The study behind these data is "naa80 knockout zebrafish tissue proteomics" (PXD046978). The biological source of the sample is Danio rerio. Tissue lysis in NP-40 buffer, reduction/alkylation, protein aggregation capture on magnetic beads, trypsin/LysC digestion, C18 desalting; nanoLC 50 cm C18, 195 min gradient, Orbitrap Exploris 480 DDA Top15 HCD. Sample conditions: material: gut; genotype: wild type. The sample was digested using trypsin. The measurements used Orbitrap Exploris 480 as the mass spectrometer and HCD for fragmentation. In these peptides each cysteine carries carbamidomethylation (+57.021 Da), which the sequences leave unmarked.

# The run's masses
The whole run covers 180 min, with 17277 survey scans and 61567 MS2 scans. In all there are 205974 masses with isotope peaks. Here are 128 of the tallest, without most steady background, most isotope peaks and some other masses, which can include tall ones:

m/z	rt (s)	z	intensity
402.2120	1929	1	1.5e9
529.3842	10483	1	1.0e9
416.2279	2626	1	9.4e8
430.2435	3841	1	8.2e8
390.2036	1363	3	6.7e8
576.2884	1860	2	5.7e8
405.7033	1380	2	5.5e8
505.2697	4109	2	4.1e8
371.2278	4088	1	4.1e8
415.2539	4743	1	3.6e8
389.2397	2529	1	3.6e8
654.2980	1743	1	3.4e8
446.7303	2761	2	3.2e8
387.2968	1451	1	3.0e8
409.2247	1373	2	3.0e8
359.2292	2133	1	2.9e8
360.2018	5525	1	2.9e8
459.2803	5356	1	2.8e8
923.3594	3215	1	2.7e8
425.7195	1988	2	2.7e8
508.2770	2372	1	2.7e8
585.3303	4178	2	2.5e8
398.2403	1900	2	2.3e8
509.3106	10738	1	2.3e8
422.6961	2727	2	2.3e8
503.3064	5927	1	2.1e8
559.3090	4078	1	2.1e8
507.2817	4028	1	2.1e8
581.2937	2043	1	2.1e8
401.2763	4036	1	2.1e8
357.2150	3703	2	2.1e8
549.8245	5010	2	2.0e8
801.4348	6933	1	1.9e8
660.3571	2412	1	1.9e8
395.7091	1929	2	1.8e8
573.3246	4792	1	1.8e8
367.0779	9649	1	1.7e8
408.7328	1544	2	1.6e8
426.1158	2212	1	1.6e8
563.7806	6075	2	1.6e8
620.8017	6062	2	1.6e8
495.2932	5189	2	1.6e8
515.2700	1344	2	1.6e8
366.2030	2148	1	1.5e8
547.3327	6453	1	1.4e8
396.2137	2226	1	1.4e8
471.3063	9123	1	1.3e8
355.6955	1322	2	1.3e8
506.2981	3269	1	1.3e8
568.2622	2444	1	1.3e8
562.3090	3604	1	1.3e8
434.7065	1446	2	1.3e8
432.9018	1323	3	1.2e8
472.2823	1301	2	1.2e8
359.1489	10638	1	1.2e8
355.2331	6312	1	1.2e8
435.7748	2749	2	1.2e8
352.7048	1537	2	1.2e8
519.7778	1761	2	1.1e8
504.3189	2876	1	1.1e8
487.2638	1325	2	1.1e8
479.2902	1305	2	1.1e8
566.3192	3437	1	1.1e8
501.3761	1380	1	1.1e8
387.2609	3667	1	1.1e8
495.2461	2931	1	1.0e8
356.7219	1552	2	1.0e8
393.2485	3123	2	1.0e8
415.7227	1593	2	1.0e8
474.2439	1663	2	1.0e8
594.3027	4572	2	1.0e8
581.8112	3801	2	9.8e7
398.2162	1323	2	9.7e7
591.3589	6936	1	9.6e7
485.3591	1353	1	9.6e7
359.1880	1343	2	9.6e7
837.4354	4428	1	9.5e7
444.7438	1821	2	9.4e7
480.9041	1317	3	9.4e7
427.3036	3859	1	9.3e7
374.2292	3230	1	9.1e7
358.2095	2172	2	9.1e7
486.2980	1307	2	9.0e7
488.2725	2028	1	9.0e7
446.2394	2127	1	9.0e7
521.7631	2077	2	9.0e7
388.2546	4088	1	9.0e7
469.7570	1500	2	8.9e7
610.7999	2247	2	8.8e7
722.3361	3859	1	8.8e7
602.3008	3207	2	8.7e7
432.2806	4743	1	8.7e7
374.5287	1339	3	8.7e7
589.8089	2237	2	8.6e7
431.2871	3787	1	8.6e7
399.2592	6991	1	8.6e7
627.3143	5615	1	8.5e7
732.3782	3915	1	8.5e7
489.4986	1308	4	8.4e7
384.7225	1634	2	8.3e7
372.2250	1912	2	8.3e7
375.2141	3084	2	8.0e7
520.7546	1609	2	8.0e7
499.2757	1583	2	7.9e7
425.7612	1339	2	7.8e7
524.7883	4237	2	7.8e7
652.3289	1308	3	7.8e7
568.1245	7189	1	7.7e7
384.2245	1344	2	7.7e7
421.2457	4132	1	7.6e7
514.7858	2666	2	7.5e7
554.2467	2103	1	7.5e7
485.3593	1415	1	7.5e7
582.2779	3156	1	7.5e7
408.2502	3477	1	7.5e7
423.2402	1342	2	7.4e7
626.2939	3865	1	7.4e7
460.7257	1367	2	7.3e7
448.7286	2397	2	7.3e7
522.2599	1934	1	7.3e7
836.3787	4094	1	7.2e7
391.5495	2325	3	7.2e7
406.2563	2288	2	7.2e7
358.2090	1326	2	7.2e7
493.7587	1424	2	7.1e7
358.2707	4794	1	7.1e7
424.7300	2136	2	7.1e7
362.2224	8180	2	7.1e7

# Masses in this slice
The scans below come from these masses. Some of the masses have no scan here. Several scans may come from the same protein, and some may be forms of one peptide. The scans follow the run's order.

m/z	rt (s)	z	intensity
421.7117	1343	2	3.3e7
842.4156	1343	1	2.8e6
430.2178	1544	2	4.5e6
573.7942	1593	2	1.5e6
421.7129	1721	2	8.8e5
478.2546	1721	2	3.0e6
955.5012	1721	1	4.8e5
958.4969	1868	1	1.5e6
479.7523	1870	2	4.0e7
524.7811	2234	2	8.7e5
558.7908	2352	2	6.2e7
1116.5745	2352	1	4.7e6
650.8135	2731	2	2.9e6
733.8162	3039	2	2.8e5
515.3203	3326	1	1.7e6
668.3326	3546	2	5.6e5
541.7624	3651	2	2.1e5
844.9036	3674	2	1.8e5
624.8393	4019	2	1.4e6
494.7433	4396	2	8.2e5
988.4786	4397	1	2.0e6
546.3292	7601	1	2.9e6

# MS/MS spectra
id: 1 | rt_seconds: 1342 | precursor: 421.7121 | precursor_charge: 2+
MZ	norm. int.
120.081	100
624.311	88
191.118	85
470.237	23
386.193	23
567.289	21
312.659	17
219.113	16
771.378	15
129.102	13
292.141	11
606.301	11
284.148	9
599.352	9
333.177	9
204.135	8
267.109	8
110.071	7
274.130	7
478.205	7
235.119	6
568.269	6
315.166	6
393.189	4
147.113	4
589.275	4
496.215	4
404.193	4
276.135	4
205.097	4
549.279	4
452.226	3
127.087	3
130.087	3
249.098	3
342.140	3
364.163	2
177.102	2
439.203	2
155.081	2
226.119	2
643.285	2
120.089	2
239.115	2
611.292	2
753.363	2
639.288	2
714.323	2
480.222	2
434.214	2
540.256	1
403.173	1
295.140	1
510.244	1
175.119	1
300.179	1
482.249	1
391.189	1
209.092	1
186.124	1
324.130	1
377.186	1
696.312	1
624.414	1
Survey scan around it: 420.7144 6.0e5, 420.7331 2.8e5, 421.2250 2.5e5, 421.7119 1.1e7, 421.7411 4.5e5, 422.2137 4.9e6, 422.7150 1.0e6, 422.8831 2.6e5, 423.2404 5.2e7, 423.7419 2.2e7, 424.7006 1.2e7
Proposed peptide: AFGPHEGK (confidence 99%)
From: Large ribosomal subunit protein eL14 (rpl14, Q6DRN7)
Explained peaks:
ion	m/z
y1 +K	147.113
y2 +G	204.135
y3 +E	333.177
y4 +H	470.237
y5 +P	567.289
y5^2	284.148
y6 +G	624.311
y6^2	312.659
y7 +F	771.378
y7^2	386.193
b2 +AF	219.113
b3 +G	276.135
b5 +PH	510.244
b6 +E	639.288
b7 +G	696.312
y1-H2O	129.102
y1-NH3	130.087
y2-H2O	186.124
y3-H2O	315.166
y4-H2O	452.226
y5-H2O	549.279
y6-H2O	606.301
y7-H2O	753.363
y7-H2O^2	377.186
a2	191.118
a5	482.249
a6	611.292
int GP-CO	127.087
int GP	155.081
int FG-CO	177.102
int FG	205.097
int PH	235.119
int HE-CO	239.115
int HE-H2O	249.098
int HE	267.109
int GPH	292.141
int HEG	324.130
int PHE	364.163
H immonium	110.071
F immonium	120.081

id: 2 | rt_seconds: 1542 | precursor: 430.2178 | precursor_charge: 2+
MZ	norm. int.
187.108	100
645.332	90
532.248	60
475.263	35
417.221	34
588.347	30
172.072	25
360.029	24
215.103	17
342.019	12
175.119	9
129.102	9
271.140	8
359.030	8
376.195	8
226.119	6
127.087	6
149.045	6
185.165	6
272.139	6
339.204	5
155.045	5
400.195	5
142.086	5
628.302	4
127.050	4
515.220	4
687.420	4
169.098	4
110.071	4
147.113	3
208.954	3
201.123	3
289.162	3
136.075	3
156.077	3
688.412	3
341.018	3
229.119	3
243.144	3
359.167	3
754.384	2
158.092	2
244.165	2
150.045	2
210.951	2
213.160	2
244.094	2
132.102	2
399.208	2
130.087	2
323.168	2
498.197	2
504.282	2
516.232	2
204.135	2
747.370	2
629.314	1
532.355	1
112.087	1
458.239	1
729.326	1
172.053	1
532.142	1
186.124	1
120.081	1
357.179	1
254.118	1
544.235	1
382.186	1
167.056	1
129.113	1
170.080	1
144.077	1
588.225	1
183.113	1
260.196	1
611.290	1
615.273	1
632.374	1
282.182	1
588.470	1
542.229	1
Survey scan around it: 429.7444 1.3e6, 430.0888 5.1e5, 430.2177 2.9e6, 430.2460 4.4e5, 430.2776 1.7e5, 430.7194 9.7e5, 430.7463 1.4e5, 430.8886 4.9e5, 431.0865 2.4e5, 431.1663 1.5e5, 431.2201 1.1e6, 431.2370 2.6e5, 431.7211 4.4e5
Proposed peptide: DVIDQNR (confidence 99%)
From: Large ribosomal subunit protein eL14 (rpl14, Q6DRN7)
Explained peaks:
ion	m/z
y1 +R	175.119
y2 +N	289.162
y3 +Q	417.221
y4 +D	532.248
y5 +I	645.332
y5^2	323.168
b2 +DV	215.103
y1-NH3	158.092
y2-NH3	272.139
y3-H2O	399.208
y3-NH3	400.195
y4-NH3	515.220
y5-NH3	628.302
a2	187.108
int VI-CO	185.165
int ID-CO	201.123
int VI	213.160
int ID	229.119
int DQ	244.094
int IDQ	357.179
R-NH3 immonium	112.087
R immonium	129.113

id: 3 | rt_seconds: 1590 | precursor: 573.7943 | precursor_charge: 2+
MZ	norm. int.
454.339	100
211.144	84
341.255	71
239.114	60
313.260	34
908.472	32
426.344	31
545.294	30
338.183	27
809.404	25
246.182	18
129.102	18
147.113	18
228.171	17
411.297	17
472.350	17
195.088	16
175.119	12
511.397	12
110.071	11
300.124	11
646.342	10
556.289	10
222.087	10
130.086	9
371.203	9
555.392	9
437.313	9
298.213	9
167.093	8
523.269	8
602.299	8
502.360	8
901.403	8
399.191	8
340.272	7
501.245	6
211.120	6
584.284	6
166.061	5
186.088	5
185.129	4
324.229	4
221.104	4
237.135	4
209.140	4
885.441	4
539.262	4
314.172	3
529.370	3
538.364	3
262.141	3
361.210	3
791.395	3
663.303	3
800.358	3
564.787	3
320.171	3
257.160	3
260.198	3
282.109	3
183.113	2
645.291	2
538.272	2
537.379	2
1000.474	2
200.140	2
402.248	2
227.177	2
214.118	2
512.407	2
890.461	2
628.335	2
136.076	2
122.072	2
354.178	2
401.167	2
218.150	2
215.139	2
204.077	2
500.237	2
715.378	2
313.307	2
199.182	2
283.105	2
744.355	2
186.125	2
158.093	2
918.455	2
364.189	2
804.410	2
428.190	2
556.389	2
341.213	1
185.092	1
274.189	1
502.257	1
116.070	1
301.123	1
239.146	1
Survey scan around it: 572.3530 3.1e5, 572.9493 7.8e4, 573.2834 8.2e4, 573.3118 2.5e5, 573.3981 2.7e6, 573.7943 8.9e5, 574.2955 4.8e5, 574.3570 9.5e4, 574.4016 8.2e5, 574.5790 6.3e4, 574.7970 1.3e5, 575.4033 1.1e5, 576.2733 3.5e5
Proposed peptide: THVYTPSDVK (confidence 99%)
From: Beta-hexosaminidase (hexb, A0A8M2BJ34)
Explained peaks:
ion	m/z
y1 +K	147.113
y2 +V	246.182
y3 +D	361.210
y5 +PS	545.294
y6 +T	646.342
y7 +Y	809.404
y8 +V	908.472
y9^2 +H	523.269
b2 +TH	239.114
b3 +V	338.183
b4 +Y	501.245
b5 +T	602.299
b8 +PSD	901.403
b9 +V	1000.474
y1-H2O	129.102
y1-NH3	130.086
y2-H2O	228.171
y6-H2O	628.335
y7-H2O	791.395
y8-H2O	890.461
b2-H2O	221.104
b3-H2O	320.171
b5-H2O	584.284
a2	211.120
precursor-H2O^2	564.787
int VYT	364.189
int PSDV	399.191
int TPSD	401.167
H immonium	110.071
Y immonium	136.076

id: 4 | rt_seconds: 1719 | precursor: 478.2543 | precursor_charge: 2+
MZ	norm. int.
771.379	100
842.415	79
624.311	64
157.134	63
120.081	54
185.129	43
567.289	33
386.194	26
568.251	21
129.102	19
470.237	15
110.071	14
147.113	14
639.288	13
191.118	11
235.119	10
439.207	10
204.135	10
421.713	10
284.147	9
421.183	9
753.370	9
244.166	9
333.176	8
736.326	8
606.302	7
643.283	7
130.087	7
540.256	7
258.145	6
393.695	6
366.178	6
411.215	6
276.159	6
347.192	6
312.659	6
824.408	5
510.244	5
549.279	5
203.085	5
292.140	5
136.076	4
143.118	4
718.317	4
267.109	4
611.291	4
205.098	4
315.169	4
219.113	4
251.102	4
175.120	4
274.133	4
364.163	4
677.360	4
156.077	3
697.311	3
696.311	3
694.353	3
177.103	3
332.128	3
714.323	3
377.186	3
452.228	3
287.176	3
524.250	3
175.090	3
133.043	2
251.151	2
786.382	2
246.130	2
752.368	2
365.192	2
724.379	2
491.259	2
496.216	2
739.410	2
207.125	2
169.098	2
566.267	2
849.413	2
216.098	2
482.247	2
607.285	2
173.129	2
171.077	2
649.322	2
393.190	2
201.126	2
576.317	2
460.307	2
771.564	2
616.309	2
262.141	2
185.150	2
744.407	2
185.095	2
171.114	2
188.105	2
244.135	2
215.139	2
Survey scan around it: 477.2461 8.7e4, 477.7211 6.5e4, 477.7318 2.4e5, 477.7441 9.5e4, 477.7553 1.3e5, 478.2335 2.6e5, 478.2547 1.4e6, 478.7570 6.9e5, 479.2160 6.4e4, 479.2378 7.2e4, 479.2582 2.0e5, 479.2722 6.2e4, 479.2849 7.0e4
Compared with scan 1, this peptide measures about 113.08 Da heavier. The peaks in common include scan 1's y3, y4, y5, y5^2, y6, y6^2, y7 and y7^2. Shifted by that mass: scan 1's b6 to 752.368 (b7 here).
Proposed peptide: IAFGPHEGK (confidence 99%)
From: Large ribosomal subunit protein eL14 (rpl14, Q6DRN7)
Explained peaks:
ion	m/z
y1 +K	147.113
y2 +G	204.135
y3 +E	333.176
y4 +H	470.237
y5 +P	567.289
y5^2	284.147
y6 +G	624.311
y6^2	312.659
y7 +F	771.379
y7^2	386.194
y8 +A	842.415
y8^2	421.713
b2 +IA	185.129
b7	752.368
y1-H2O	129.102
y1-NH3	130.087
y3-H2O	315.169
y4-H2O	452.228
y5-H2O	549.279
y6-H2O	606.302
y6-NH3	607.285
y7-H2O	753.370
y7-H2O^2	377.186
y8-H2O	824.408
a2	157.134
a7	724.379
int FG-CO	177.103
int AF-CO	191.118
int FG	205.098
int PH-CO	207.125
int AF	219.113
int PH	235.119
int HE	267.109
int GPH	292.140
int PHE	364.163
int GPHE	421.183
int FGPH	439.207
H immonium	110.071
F immonium	120.081

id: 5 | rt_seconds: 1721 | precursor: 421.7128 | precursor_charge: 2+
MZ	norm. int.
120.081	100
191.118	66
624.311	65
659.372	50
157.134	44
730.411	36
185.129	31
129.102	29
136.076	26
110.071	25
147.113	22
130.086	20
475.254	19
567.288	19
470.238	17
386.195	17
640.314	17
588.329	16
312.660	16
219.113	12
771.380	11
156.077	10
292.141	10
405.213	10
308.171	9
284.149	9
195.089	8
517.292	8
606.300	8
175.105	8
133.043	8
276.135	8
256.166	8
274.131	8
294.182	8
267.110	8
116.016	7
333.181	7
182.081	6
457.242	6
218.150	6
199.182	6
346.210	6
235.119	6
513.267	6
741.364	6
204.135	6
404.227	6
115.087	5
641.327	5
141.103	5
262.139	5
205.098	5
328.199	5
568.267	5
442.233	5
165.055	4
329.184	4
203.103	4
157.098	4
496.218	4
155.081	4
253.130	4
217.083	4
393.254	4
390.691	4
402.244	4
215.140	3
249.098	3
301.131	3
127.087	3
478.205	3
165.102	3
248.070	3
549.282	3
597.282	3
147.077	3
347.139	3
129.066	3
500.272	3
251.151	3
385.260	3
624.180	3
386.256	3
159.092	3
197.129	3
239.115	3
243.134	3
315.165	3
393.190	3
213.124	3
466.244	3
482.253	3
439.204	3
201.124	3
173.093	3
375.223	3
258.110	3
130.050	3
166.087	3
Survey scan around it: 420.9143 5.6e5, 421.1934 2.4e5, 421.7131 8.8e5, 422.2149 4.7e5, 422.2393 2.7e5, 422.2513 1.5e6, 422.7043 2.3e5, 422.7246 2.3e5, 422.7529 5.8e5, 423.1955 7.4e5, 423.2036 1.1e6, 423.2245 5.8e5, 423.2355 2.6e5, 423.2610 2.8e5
Same precursor as scan 1, but 6 min later. Shared peaks include that scan's y3, y4, y5, y5^2, y6, y6^2, y7 and y7^2.
Proposed peptide: AFGPHEGK (confidence 99%)
From: Large ribosomal subunit protein eL14 (rpl14, Q6DRN7)
Explained peaks:
ion	m/z
y1 +K	147.113
y2 +G	204.135
y3 +E	333.181
y4 +H	470.238
y5 +P	567.288
y5^2	284.149
y6 +G	624.311
y6^2	312.660
y7 +F	771.380
y7^2	386.195
b2 +AF	219.113
b3 +G	276.135
y1-H2O	129.102
y1-NH3	130.086
y3-H2O	315.165
y5-H2O	549.282
y6-H2O	606.300
a2	191.118
int GP-CO	127.087
int GP	155.081
int FG	205.098
int PH	235.119
int HE-CO	239.115
int HE-H2O	249.098
int HE	267.110
int GPH	292.141
H immonium	110.071
F immonium	120.081

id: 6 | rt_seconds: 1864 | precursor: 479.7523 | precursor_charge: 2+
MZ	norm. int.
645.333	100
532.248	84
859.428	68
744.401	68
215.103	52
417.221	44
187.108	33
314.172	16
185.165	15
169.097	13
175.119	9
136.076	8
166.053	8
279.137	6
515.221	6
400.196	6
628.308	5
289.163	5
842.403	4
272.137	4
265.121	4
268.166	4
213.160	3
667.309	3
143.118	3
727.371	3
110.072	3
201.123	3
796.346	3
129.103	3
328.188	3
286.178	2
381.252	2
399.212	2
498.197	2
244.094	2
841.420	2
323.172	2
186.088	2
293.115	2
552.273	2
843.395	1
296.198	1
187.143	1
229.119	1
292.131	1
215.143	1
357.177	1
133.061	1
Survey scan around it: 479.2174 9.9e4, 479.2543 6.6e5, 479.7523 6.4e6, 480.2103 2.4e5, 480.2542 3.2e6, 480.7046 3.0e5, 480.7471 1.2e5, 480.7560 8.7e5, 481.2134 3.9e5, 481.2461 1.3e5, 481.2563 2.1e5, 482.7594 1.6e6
Compared with scan 2, this peptide measures about 99.07 Da heavier. The peaks in common include scan 2's y1, y2, y3, y4, y5 and y5^2. Shifted by that mass: scan 2's b2 to 314.172 (b3 here).
Proposed peptide: VDVIDQNR (confidence 99%)
From: Large ribosomal subunit protein eL14 (rpl14, Q6DRN7)
Explained peaks:
ion	m/z
y1 +R	175.119
y2 +N	289.163
y3 +Q	417.221
y4 +D	532.248
y5 +I	645.333
y5^2	323.172
y6 +V	744.401
y7 +D	859.428
b2 +VD	215.103
b3 +V	314.172
y2-NH3	272.137
y3-H2O	399.212
y3-NH3	400.196
y4-NH3	515.221
y5-NH3	628.308
y6-NH3	727.371
y7-H2O	841.420
y7-NH3	842.403
a2	187.108
a3	286.178
int VI-CO	185.165
int ID-CO	201.123
int VI	213.160
int ID	229.119
int DQ	244.094
int DVI	328.188
int IDQ	357.177

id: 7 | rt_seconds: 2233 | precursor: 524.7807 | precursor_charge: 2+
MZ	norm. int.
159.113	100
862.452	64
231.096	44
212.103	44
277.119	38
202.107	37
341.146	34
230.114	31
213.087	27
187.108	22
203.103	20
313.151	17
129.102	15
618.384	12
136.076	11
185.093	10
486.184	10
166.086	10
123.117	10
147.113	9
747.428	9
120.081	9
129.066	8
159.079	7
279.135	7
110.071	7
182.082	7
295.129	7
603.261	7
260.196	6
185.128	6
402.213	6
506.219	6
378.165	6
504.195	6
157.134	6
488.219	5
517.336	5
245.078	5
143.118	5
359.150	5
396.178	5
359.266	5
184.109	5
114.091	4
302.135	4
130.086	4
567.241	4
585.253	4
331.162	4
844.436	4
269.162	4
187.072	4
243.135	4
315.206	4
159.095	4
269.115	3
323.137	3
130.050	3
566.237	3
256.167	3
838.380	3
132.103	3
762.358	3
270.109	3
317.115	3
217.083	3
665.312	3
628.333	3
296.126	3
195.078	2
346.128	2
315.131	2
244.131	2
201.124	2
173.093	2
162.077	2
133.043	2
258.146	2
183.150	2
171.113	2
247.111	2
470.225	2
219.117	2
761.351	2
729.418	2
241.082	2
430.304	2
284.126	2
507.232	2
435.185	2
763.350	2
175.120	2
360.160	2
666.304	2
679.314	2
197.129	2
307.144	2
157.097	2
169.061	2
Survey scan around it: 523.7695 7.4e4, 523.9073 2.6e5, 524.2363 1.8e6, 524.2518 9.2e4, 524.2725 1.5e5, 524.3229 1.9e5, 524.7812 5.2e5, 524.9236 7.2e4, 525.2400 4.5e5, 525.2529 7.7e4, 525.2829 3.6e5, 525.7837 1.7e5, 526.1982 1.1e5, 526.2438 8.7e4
Proposed peptide: SVDETSAVLK (confidence 99%)
From: Beta-hexosaminidase (hexb, A0A8M2BJ34)
Explained peaks:
ion	m/z
y1 +K	147.113
y2 +L	260.196
y3 +V	359.266
y4 +A	430.304
y5 +S	517.336
y6 +T	618.384
y7 +E	747.428
y8 +D	862.452
b2 +SV	187.108
b3 +D	302.135
y1-H2O	129.102
y1-NH3	130.086
y7-H2O	729.418
y8-H2O	844.436
b3-H2O	284.126
a2	159.113
int SAV	258.146
int DET	346.128

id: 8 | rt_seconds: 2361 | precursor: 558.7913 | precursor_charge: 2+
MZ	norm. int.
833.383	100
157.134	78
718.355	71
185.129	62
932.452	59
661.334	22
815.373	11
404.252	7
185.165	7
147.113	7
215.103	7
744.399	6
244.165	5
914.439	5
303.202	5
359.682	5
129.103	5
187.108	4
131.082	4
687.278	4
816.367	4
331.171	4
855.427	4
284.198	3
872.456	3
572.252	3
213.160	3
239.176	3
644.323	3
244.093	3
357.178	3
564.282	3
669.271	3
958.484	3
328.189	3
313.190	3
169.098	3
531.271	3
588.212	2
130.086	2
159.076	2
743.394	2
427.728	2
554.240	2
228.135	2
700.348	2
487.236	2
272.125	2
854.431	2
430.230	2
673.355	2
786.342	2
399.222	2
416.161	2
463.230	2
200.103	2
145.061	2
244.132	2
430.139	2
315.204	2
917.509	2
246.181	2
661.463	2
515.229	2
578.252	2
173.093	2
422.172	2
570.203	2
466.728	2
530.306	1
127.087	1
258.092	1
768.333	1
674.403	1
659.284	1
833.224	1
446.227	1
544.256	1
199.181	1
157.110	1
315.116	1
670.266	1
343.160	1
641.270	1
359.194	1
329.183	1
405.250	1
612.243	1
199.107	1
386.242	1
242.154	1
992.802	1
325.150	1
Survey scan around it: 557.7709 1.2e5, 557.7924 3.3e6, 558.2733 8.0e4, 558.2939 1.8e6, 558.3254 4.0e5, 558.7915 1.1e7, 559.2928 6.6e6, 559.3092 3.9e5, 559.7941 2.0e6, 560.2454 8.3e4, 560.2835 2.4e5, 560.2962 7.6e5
Proposed peptide: ALVDGPCTGVK (confidence 99%)
From: Large ribosomal subunit protein eL14 (rpl14, Q6DRN7)
Explained peaks:
ion	m/z
y1 +K	147.113
y2 +V	246.181
y3 +G	303.202
y4 +T	404.252
y5 +C	564.282
y6 +P	661.334
y6^2	331.171
y7 +G	718.355
y7^2	359.682
y8 +D	833.383
y9 +V	932.452
y9^2	466.728
b2 +AL	185.129
b3 +V	284.198
b4 +D	399.222
y1-H2O	129.103
y1-NH3	130.086
y4-H2O	386.242
y7-H2O	700.348
y8-H2O	815.373
y9-H2O	914.439
a2	157.134
int TG-CO	131.082
int TG	159.076
int LV-CO	185.165
int VD-CO	187.108
int LV	213.160
int VD	215.103
int PC	258.092
int VDG	272.125
int LVD	328.189
int GPCT	416.161
int DGPC	430.139
int PCTGV	515.229

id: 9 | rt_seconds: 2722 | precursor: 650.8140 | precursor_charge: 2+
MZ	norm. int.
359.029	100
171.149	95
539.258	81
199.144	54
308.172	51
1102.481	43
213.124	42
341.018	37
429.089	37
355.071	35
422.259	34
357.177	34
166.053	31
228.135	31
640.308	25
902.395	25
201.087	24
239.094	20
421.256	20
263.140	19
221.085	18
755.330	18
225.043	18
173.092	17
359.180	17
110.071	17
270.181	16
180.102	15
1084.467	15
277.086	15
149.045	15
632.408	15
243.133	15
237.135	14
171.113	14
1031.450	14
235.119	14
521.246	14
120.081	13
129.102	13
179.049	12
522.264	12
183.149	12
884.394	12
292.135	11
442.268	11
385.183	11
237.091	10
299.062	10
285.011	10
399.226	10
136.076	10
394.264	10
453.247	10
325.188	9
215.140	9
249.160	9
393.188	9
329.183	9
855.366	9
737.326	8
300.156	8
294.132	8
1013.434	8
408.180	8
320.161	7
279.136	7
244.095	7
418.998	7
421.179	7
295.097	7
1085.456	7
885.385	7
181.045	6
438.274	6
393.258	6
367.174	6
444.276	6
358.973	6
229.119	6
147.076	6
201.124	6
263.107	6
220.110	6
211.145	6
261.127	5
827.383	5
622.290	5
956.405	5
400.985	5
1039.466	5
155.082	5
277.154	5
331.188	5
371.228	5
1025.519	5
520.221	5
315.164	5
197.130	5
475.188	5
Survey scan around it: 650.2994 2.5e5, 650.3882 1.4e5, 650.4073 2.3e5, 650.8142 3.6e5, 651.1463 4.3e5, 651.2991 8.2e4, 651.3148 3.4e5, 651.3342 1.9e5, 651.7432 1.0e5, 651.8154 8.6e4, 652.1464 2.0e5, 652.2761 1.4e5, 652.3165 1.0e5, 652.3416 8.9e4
Proposed peptide: VVAEFDTPGHTQ (confidence 99%)
From: Beta-hexosaminidase (hexb, A0A8M2BJ34)
Explained peaks:
ion	m/z
y1 +Q	147.076
y3 +HT	385.183
y5 +PG	539.258
y6 +T	640.308
y7 +D	755.330
y8 +F	902.395
y9 +E	1031.450
y10 +A	1102.481
b2 +VV	199.144
b3 +A	270.181
b4 +E	399.226
y3-H2O	367.174
y5-H2O	521.246
y6-H2O	622.290
y7-H2O	737.326
y8-H2O	884.394
y8-NH3	885.385
y9-H2O	1013.434
y10-H2O	1084.467
y10-NH3	1085.456
a2	171.149
a4	371.228
int VAE	300.156
int TPGH	393.188
H immonium	110.071
F immonium	120.081

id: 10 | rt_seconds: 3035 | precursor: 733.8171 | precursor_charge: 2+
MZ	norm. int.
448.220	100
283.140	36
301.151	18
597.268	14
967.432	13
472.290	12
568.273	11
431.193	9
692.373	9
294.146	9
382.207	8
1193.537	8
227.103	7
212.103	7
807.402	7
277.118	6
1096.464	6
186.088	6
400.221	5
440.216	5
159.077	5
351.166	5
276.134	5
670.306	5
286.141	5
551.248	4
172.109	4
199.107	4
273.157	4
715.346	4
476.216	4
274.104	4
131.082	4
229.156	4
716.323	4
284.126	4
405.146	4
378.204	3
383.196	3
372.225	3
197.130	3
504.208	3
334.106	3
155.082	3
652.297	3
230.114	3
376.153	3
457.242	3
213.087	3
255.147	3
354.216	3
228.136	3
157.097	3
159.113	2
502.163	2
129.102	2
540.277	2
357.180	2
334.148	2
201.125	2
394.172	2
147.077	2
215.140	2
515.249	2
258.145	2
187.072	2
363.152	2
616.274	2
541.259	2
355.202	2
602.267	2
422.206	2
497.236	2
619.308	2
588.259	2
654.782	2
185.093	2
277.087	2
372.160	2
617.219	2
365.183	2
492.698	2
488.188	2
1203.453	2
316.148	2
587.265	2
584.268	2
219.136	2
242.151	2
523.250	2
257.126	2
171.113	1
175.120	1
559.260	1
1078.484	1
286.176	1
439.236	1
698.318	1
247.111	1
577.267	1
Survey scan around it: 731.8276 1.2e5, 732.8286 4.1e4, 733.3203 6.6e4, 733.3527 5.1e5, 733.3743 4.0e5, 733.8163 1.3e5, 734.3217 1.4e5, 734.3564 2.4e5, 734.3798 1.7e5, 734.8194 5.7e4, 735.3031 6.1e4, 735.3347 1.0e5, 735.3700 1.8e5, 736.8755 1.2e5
Proposed peptide: SADPECDGYPSLR (confidence 99%)
From: Beta-hexosaminidase (hexb, A0A8M2BJ34)
Explained peaks:
ion	m/z
y1 +R	175.120
y4 +PSL	472.290
y6 +GY	692.373
y7 +D	807.402
y8 +C	967.432
y10 +PE	1193.537
y10^2	597.268
y11^2 +D	654.782
b2 +SA	159.077
b3 +D	274.104
y10-H2O^2	588.259
a2	131.082

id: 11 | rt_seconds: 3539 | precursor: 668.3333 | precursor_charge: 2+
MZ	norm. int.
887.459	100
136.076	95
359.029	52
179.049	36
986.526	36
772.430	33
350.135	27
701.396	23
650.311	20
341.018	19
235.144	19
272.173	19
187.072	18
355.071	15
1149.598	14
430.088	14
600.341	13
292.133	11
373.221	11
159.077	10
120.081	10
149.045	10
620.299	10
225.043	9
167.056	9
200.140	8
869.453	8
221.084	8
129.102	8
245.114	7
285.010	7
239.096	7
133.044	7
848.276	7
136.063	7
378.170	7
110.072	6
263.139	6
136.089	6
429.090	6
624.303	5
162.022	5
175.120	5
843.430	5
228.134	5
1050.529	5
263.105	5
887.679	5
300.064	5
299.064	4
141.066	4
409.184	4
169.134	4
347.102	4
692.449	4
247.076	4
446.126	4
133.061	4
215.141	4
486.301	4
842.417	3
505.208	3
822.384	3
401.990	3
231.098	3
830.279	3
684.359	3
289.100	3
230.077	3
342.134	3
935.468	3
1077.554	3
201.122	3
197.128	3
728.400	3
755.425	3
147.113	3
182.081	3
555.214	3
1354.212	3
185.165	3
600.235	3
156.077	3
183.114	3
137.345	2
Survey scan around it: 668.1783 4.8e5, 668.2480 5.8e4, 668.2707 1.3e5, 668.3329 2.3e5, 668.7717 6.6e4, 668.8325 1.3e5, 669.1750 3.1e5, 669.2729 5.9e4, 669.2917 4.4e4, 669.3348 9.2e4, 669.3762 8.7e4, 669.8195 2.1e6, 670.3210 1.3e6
Proposed peptide: GEYVDATNLTPR (confidence 99%)
From: Beta-hexosaminidase (hexb, A0A8M2BJ34)
Explained peaks:
ion	m/z
y1 +R	175.120
y2 +P	272.173
y3 +T	373.221
y4 +L	486.301
y5 +N	600.341
y6 +T	701.396
y7 +A	772.430
y8 +D	887.459
y9 +V	986.526
y10 +Y	1149.598
b2 +GE	187.072
b3 +Y	350.135
y6-NH3	684.359
y8-H2O	869.453
a2	159.077
int LT-H2O	197.128
int NL-CO	200.140
int LT	215.141
int NL	228.134
int YV-CO	235.144
int YV	263.139
int YVD	378.170
Y immonium	136.076

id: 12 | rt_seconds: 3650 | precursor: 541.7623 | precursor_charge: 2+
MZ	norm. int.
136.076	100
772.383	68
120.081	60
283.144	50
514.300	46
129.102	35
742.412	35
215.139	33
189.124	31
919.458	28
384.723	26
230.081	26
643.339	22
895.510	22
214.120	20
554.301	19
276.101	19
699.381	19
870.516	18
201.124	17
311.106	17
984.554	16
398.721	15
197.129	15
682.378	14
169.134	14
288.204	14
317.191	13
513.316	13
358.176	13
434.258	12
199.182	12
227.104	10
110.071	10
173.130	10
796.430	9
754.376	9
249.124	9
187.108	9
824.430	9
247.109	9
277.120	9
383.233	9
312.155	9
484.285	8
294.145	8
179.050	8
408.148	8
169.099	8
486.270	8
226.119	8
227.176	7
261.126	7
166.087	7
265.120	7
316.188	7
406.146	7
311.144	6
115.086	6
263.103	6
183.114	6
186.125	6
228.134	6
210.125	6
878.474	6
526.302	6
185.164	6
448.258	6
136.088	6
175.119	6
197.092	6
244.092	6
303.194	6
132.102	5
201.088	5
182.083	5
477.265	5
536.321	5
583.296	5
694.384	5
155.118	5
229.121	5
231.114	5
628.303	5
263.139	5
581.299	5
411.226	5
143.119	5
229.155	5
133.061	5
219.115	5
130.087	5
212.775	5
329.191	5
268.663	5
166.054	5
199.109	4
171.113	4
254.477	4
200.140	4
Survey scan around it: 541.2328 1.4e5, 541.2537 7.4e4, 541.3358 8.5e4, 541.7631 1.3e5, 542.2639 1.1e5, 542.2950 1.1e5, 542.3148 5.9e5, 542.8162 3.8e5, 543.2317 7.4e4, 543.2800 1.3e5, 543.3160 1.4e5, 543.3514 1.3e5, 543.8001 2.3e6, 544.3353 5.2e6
Proposed peptide: YFEEPELR (confidence 99%)
From: Cleavage and polyadenylation specificity factor subunit 1 (cpsf1, A0A0R4IC37)
Explained peaks:
ion	m/z
y1 +R	175.119
y2 +L	288.204
y4 +PE	514.300
y5 +E	643.339
y6 +E	772.383
y7 +F	919.458
b2 +YF	311.144
y6-H2O	754.376
a2	283.144
F immonium	120.081
Y immonium	136.076

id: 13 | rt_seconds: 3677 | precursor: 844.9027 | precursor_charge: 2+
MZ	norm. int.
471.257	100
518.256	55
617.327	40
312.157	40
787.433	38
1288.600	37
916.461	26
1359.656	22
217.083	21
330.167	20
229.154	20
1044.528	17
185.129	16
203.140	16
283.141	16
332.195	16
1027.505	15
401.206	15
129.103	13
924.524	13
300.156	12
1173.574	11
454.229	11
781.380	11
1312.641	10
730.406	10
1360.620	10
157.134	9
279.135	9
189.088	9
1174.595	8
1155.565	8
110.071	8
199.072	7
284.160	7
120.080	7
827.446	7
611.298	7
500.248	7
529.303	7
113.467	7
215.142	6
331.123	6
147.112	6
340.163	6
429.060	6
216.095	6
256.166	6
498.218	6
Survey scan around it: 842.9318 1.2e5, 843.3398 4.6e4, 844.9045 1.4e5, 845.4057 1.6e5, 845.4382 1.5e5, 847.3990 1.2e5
Proposed peptide: DTLADEQEGIVGEGQK (confidence 99%)
From: Cleavage and polyadenylation specificity factor subunit 1 (cpsf1, A0A0R4IC37)
Explained peaks:
ion	m/z
y1 +K	147.112
y3 +GQ	332.195
y5 +GE	518.256
y6 +V	617.327
y7 +I	730.406
y8 +G	787.433
y9 +E	916.461
y10 +Q	1044.528
y11 +E	1173.574
y12 +D	1288.600
y13 +A	1359.656
b2 +DT	217.083
b3 +L	330.167
b4 +A	401.206
y1-H2O	129.103
y5-H2O	500.248
y10-NH3	1027.505
y11-H2O	1155.565
b2-H2O	199.072
b3-H2O	312.157
b5-H2O	498.218
a2	189.088
int LA-CO	157.134
int LA	185.129
int LAD	300.156

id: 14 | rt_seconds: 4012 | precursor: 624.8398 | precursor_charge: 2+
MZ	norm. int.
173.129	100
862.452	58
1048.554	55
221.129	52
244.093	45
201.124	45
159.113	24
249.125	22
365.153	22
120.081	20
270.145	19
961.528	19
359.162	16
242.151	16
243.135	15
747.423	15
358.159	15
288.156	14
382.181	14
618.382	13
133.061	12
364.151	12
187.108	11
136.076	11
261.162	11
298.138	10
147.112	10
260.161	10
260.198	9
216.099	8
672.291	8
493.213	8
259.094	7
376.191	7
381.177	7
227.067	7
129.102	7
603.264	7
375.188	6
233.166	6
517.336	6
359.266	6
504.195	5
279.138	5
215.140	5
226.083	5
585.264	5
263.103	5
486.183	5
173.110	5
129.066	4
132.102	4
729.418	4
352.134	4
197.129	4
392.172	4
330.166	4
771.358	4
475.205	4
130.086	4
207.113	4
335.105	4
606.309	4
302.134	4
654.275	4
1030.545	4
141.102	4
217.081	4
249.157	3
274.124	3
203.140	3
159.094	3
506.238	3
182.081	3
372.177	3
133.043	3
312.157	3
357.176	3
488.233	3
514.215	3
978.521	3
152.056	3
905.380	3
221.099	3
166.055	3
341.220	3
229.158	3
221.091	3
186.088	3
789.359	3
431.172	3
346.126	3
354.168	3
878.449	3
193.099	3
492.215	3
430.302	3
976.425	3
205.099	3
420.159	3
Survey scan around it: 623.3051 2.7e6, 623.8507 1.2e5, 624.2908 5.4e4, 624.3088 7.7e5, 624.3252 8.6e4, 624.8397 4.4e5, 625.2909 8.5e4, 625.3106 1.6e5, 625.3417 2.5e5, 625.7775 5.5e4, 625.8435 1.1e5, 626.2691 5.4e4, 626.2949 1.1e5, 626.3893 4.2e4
Compared with scan 7, the neutral mass is about 200.12 Da heavier. Recurring here: scan 7's y1, y2, y3, y4, y5, y6, y7 and y8.
Proposed peptide: SLSVDETSAVLK (confidence 99%)
From: Beta-hexosaminidase (hexb, A0A8M2BJ34)
Explained peaks:
ion	m/z
y1 +K	147.112
y2 +L	260.198
y3 +V	359.266
y4 +A	430.302
y5 +S	517.336
y6 +T	618.382
y7 +E	747.423
y8 +D	862.452
y9 +V	961.528
y10 +S	1048.554
b2 +SL	201.124
b3 +S	288.156
y1-H2O	129.102
y1-NH3	130.086
y7-H2O	729.418
y10-H2O	1030.545
b3-H2O	270.145
a2	173.129
a3	260.161
int SVD	302.134
int DET	346.126

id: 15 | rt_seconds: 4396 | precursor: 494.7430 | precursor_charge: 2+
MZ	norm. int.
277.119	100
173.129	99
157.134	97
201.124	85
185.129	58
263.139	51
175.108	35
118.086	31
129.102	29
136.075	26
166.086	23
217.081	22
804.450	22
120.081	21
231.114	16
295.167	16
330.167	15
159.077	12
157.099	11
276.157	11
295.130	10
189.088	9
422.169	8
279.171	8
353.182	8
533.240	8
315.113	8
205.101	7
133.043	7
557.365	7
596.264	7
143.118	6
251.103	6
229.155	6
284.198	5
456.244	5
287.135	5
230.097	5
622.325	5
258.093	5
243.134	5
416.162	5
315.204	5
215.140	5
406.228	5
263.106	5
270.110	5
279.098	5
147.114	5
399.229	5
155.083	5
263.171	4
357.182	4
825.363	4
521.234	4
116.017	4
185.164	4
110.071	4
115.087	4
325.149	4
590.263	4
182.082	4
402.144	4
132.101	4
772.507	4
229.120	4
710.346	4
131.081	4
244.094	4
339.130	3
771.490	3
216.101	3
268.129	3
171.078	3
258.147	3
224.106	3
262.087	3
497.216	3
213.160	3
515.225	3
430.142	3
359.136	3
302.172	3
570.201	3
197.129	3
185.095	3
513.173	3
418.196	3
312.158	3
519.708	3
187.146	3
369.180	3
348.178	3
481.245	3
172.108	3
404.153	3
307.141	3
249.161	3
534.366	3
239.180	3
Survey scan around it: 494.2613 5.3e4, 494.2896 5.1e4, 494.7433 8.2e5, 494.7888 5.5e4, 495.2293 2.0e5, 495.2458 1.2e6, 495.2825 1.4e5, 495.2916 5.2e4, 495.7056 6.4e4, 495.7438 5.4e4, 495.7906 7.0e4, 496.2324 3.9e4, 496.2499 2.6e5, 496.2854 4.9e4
Compared with scan 8, this peptide measures about 128.10 Da lighter. Recurring here: scan 8's b2, b3 and b4. Moved by the same mass: scan 8's y2 to 118.086 (y1 here), y3 to 175.108 (y2 here), y4 to 276.157 (y3 here), y6 to 533.240 (y5 here), y7 to 590.263 (y6 here).
Proposed peptide: ALVDGPCTGV (confidence 99%)
From: Large ribosomal subunit protein eL14 (rpl14, Q6DRN7)
Explained peaks:
ion	m/z
y1 +V	118.086
y2 +G	175.108
y3 +T	276.157
y5 +PC	533.240
y6 +G	590.263
b2 +AL	185.129
b3 +V	284.198
b4 +D	399.229
b5 +G	456.244
y2-H2O	157.099
y3-H2O	258.147
y5-H2O	515.225
a2	157.134
int DGP	270.110
int GPC	315.113
int VDGP	369.180
int GPCT	416.162
int DGPC	430.142
C(cam) immonium	133.043

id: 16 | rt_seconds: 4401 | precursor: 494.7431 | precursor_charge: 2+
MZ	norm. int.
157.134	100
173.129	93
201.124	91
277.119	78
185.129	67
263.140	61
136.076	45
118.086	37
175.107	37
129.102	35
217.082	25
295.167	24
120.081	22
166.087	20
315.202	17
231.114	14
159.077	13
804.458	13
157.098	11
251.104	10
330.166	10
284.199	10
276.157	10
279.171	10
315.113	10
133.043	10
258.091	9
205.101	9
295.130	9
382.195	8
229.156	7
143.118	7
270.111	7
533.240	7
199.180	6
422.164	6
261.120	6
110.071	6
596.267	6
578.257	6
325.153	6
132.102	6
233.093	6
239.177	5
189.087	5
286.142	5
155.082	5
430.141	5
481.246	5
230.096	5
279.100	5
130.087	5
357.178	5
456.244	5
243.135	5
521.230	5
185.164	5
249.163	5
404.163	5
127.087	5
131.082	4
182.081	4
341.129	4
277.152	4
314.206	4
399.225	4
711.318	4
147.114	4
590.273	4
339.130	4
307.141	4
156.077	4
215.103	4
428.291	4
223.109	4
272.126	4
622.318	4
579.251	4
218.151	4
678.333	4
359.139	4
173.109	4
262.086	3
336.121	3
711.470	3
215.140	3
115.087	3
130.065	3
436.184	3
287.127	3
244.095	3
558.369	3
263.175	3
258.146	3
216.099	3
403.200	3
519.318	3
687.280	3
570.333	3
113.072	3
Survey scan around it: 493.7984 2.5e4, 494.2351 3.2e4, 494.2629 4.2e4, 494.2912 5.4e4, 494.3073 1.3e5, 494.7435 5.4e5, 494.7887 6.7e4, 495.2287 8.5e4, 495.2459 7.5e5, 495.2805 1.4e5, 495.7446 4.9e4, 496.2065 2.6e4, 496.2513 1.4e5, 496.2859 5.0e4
Same precursor as scan 15 and at about the same time. Shared peaks include that scan's b2, b3, b4, b5, y1, y2, y3 and y5.
Proposed peptide: ALVDGPCTGV (confidence 99%)
From: Large ribosomal subunit protein eL14 (rpl14, Q6DRN7)
Explained peaks:
ion	m/z
y1 +V	118.086
y2 +G	175.107
y3 +T	276.157
y4 +C	436.184
y5 +P	533.240
b2 +AL	185.129
b3 +V	284.199
b4 +D	399.225
b5 +G	456.244
y2-H2O	157.098
y3-H2O	258.146
y7-H2O	687.280
a2	157.134
int DGP	270.111
int VDG	272.126
int GPC	315.113
int PCT-H2O	341.129
int PCT	359.139
int DGPC	430.141
C(cam) immonium	133.043

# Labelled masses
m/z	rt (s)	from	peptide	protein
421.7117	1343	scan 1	AFGPHEGK	rpl14
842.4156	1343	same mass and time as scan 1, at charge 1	AFGPHEGK	rpl14
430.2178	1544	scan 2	DVIDQNR	rpl14
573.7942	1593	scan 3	THVYTPSDVK	hexb
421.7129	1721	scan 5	AFGPHEGK	rpl14
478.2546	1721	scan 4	IAFGPHEGK	rpl14
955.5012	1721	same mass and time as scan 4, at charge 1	IAFGPHEGK	rpl14
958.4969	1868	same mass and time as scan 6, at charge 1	VDVIDQNR	rpl14
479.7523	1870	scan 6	VDVIDQNR	rpl14
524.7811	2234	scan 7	SVDETSAVLK	hexb
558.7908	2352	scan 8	ALVDGPCTGVK	rpl14
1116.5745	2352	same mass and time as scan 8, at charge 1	ALVDGPCTGVK	rpl14
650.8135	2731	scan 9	VVAEFDTPGHTQ	hexb
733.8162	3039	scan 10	SADPECDGYPSLR	hexb
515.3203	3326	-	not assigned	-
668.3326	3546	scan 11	GEYVDATNLTPR	hexb
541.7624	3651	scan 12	YFEEPELR	cpsf1
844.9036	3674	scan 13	DTLADEQEGIVGEGQK	cpsf1
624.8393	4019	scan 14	SLSVDETSAVLK	hexb
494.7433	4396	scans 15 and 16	ALVDGPCTGV	rpl14
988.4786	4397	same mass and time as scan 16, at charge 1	ALVDGPCTGV	rpl14
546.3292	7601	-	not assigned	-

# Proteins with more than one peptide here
- Scans 1, 2, 4, 5, 6, 8, 15 and 16: 6 peptides of Large ribosomal subunit protein eL14 (rpl14, Q6DRN7). These scans cover residues 15-23 and 28-46 of its 139 residues.
- Scans 3, 7, 9, 10, 11 and 14: 6 peptides of Beta-hexosaminidase (hexb, A0A8M2BJ34). These scans cover residues 114-126, 132-143, 246-255, 268-279 and 474-485 of its 542 residues.
- Scans 12 and 13: 2 peptides of Cleavage and polyadenylation specificity factor subunit 1 (cpsf1, A0A0R4IC37). These scans cover residues 122-129 and 167-182 of its 1451 residues.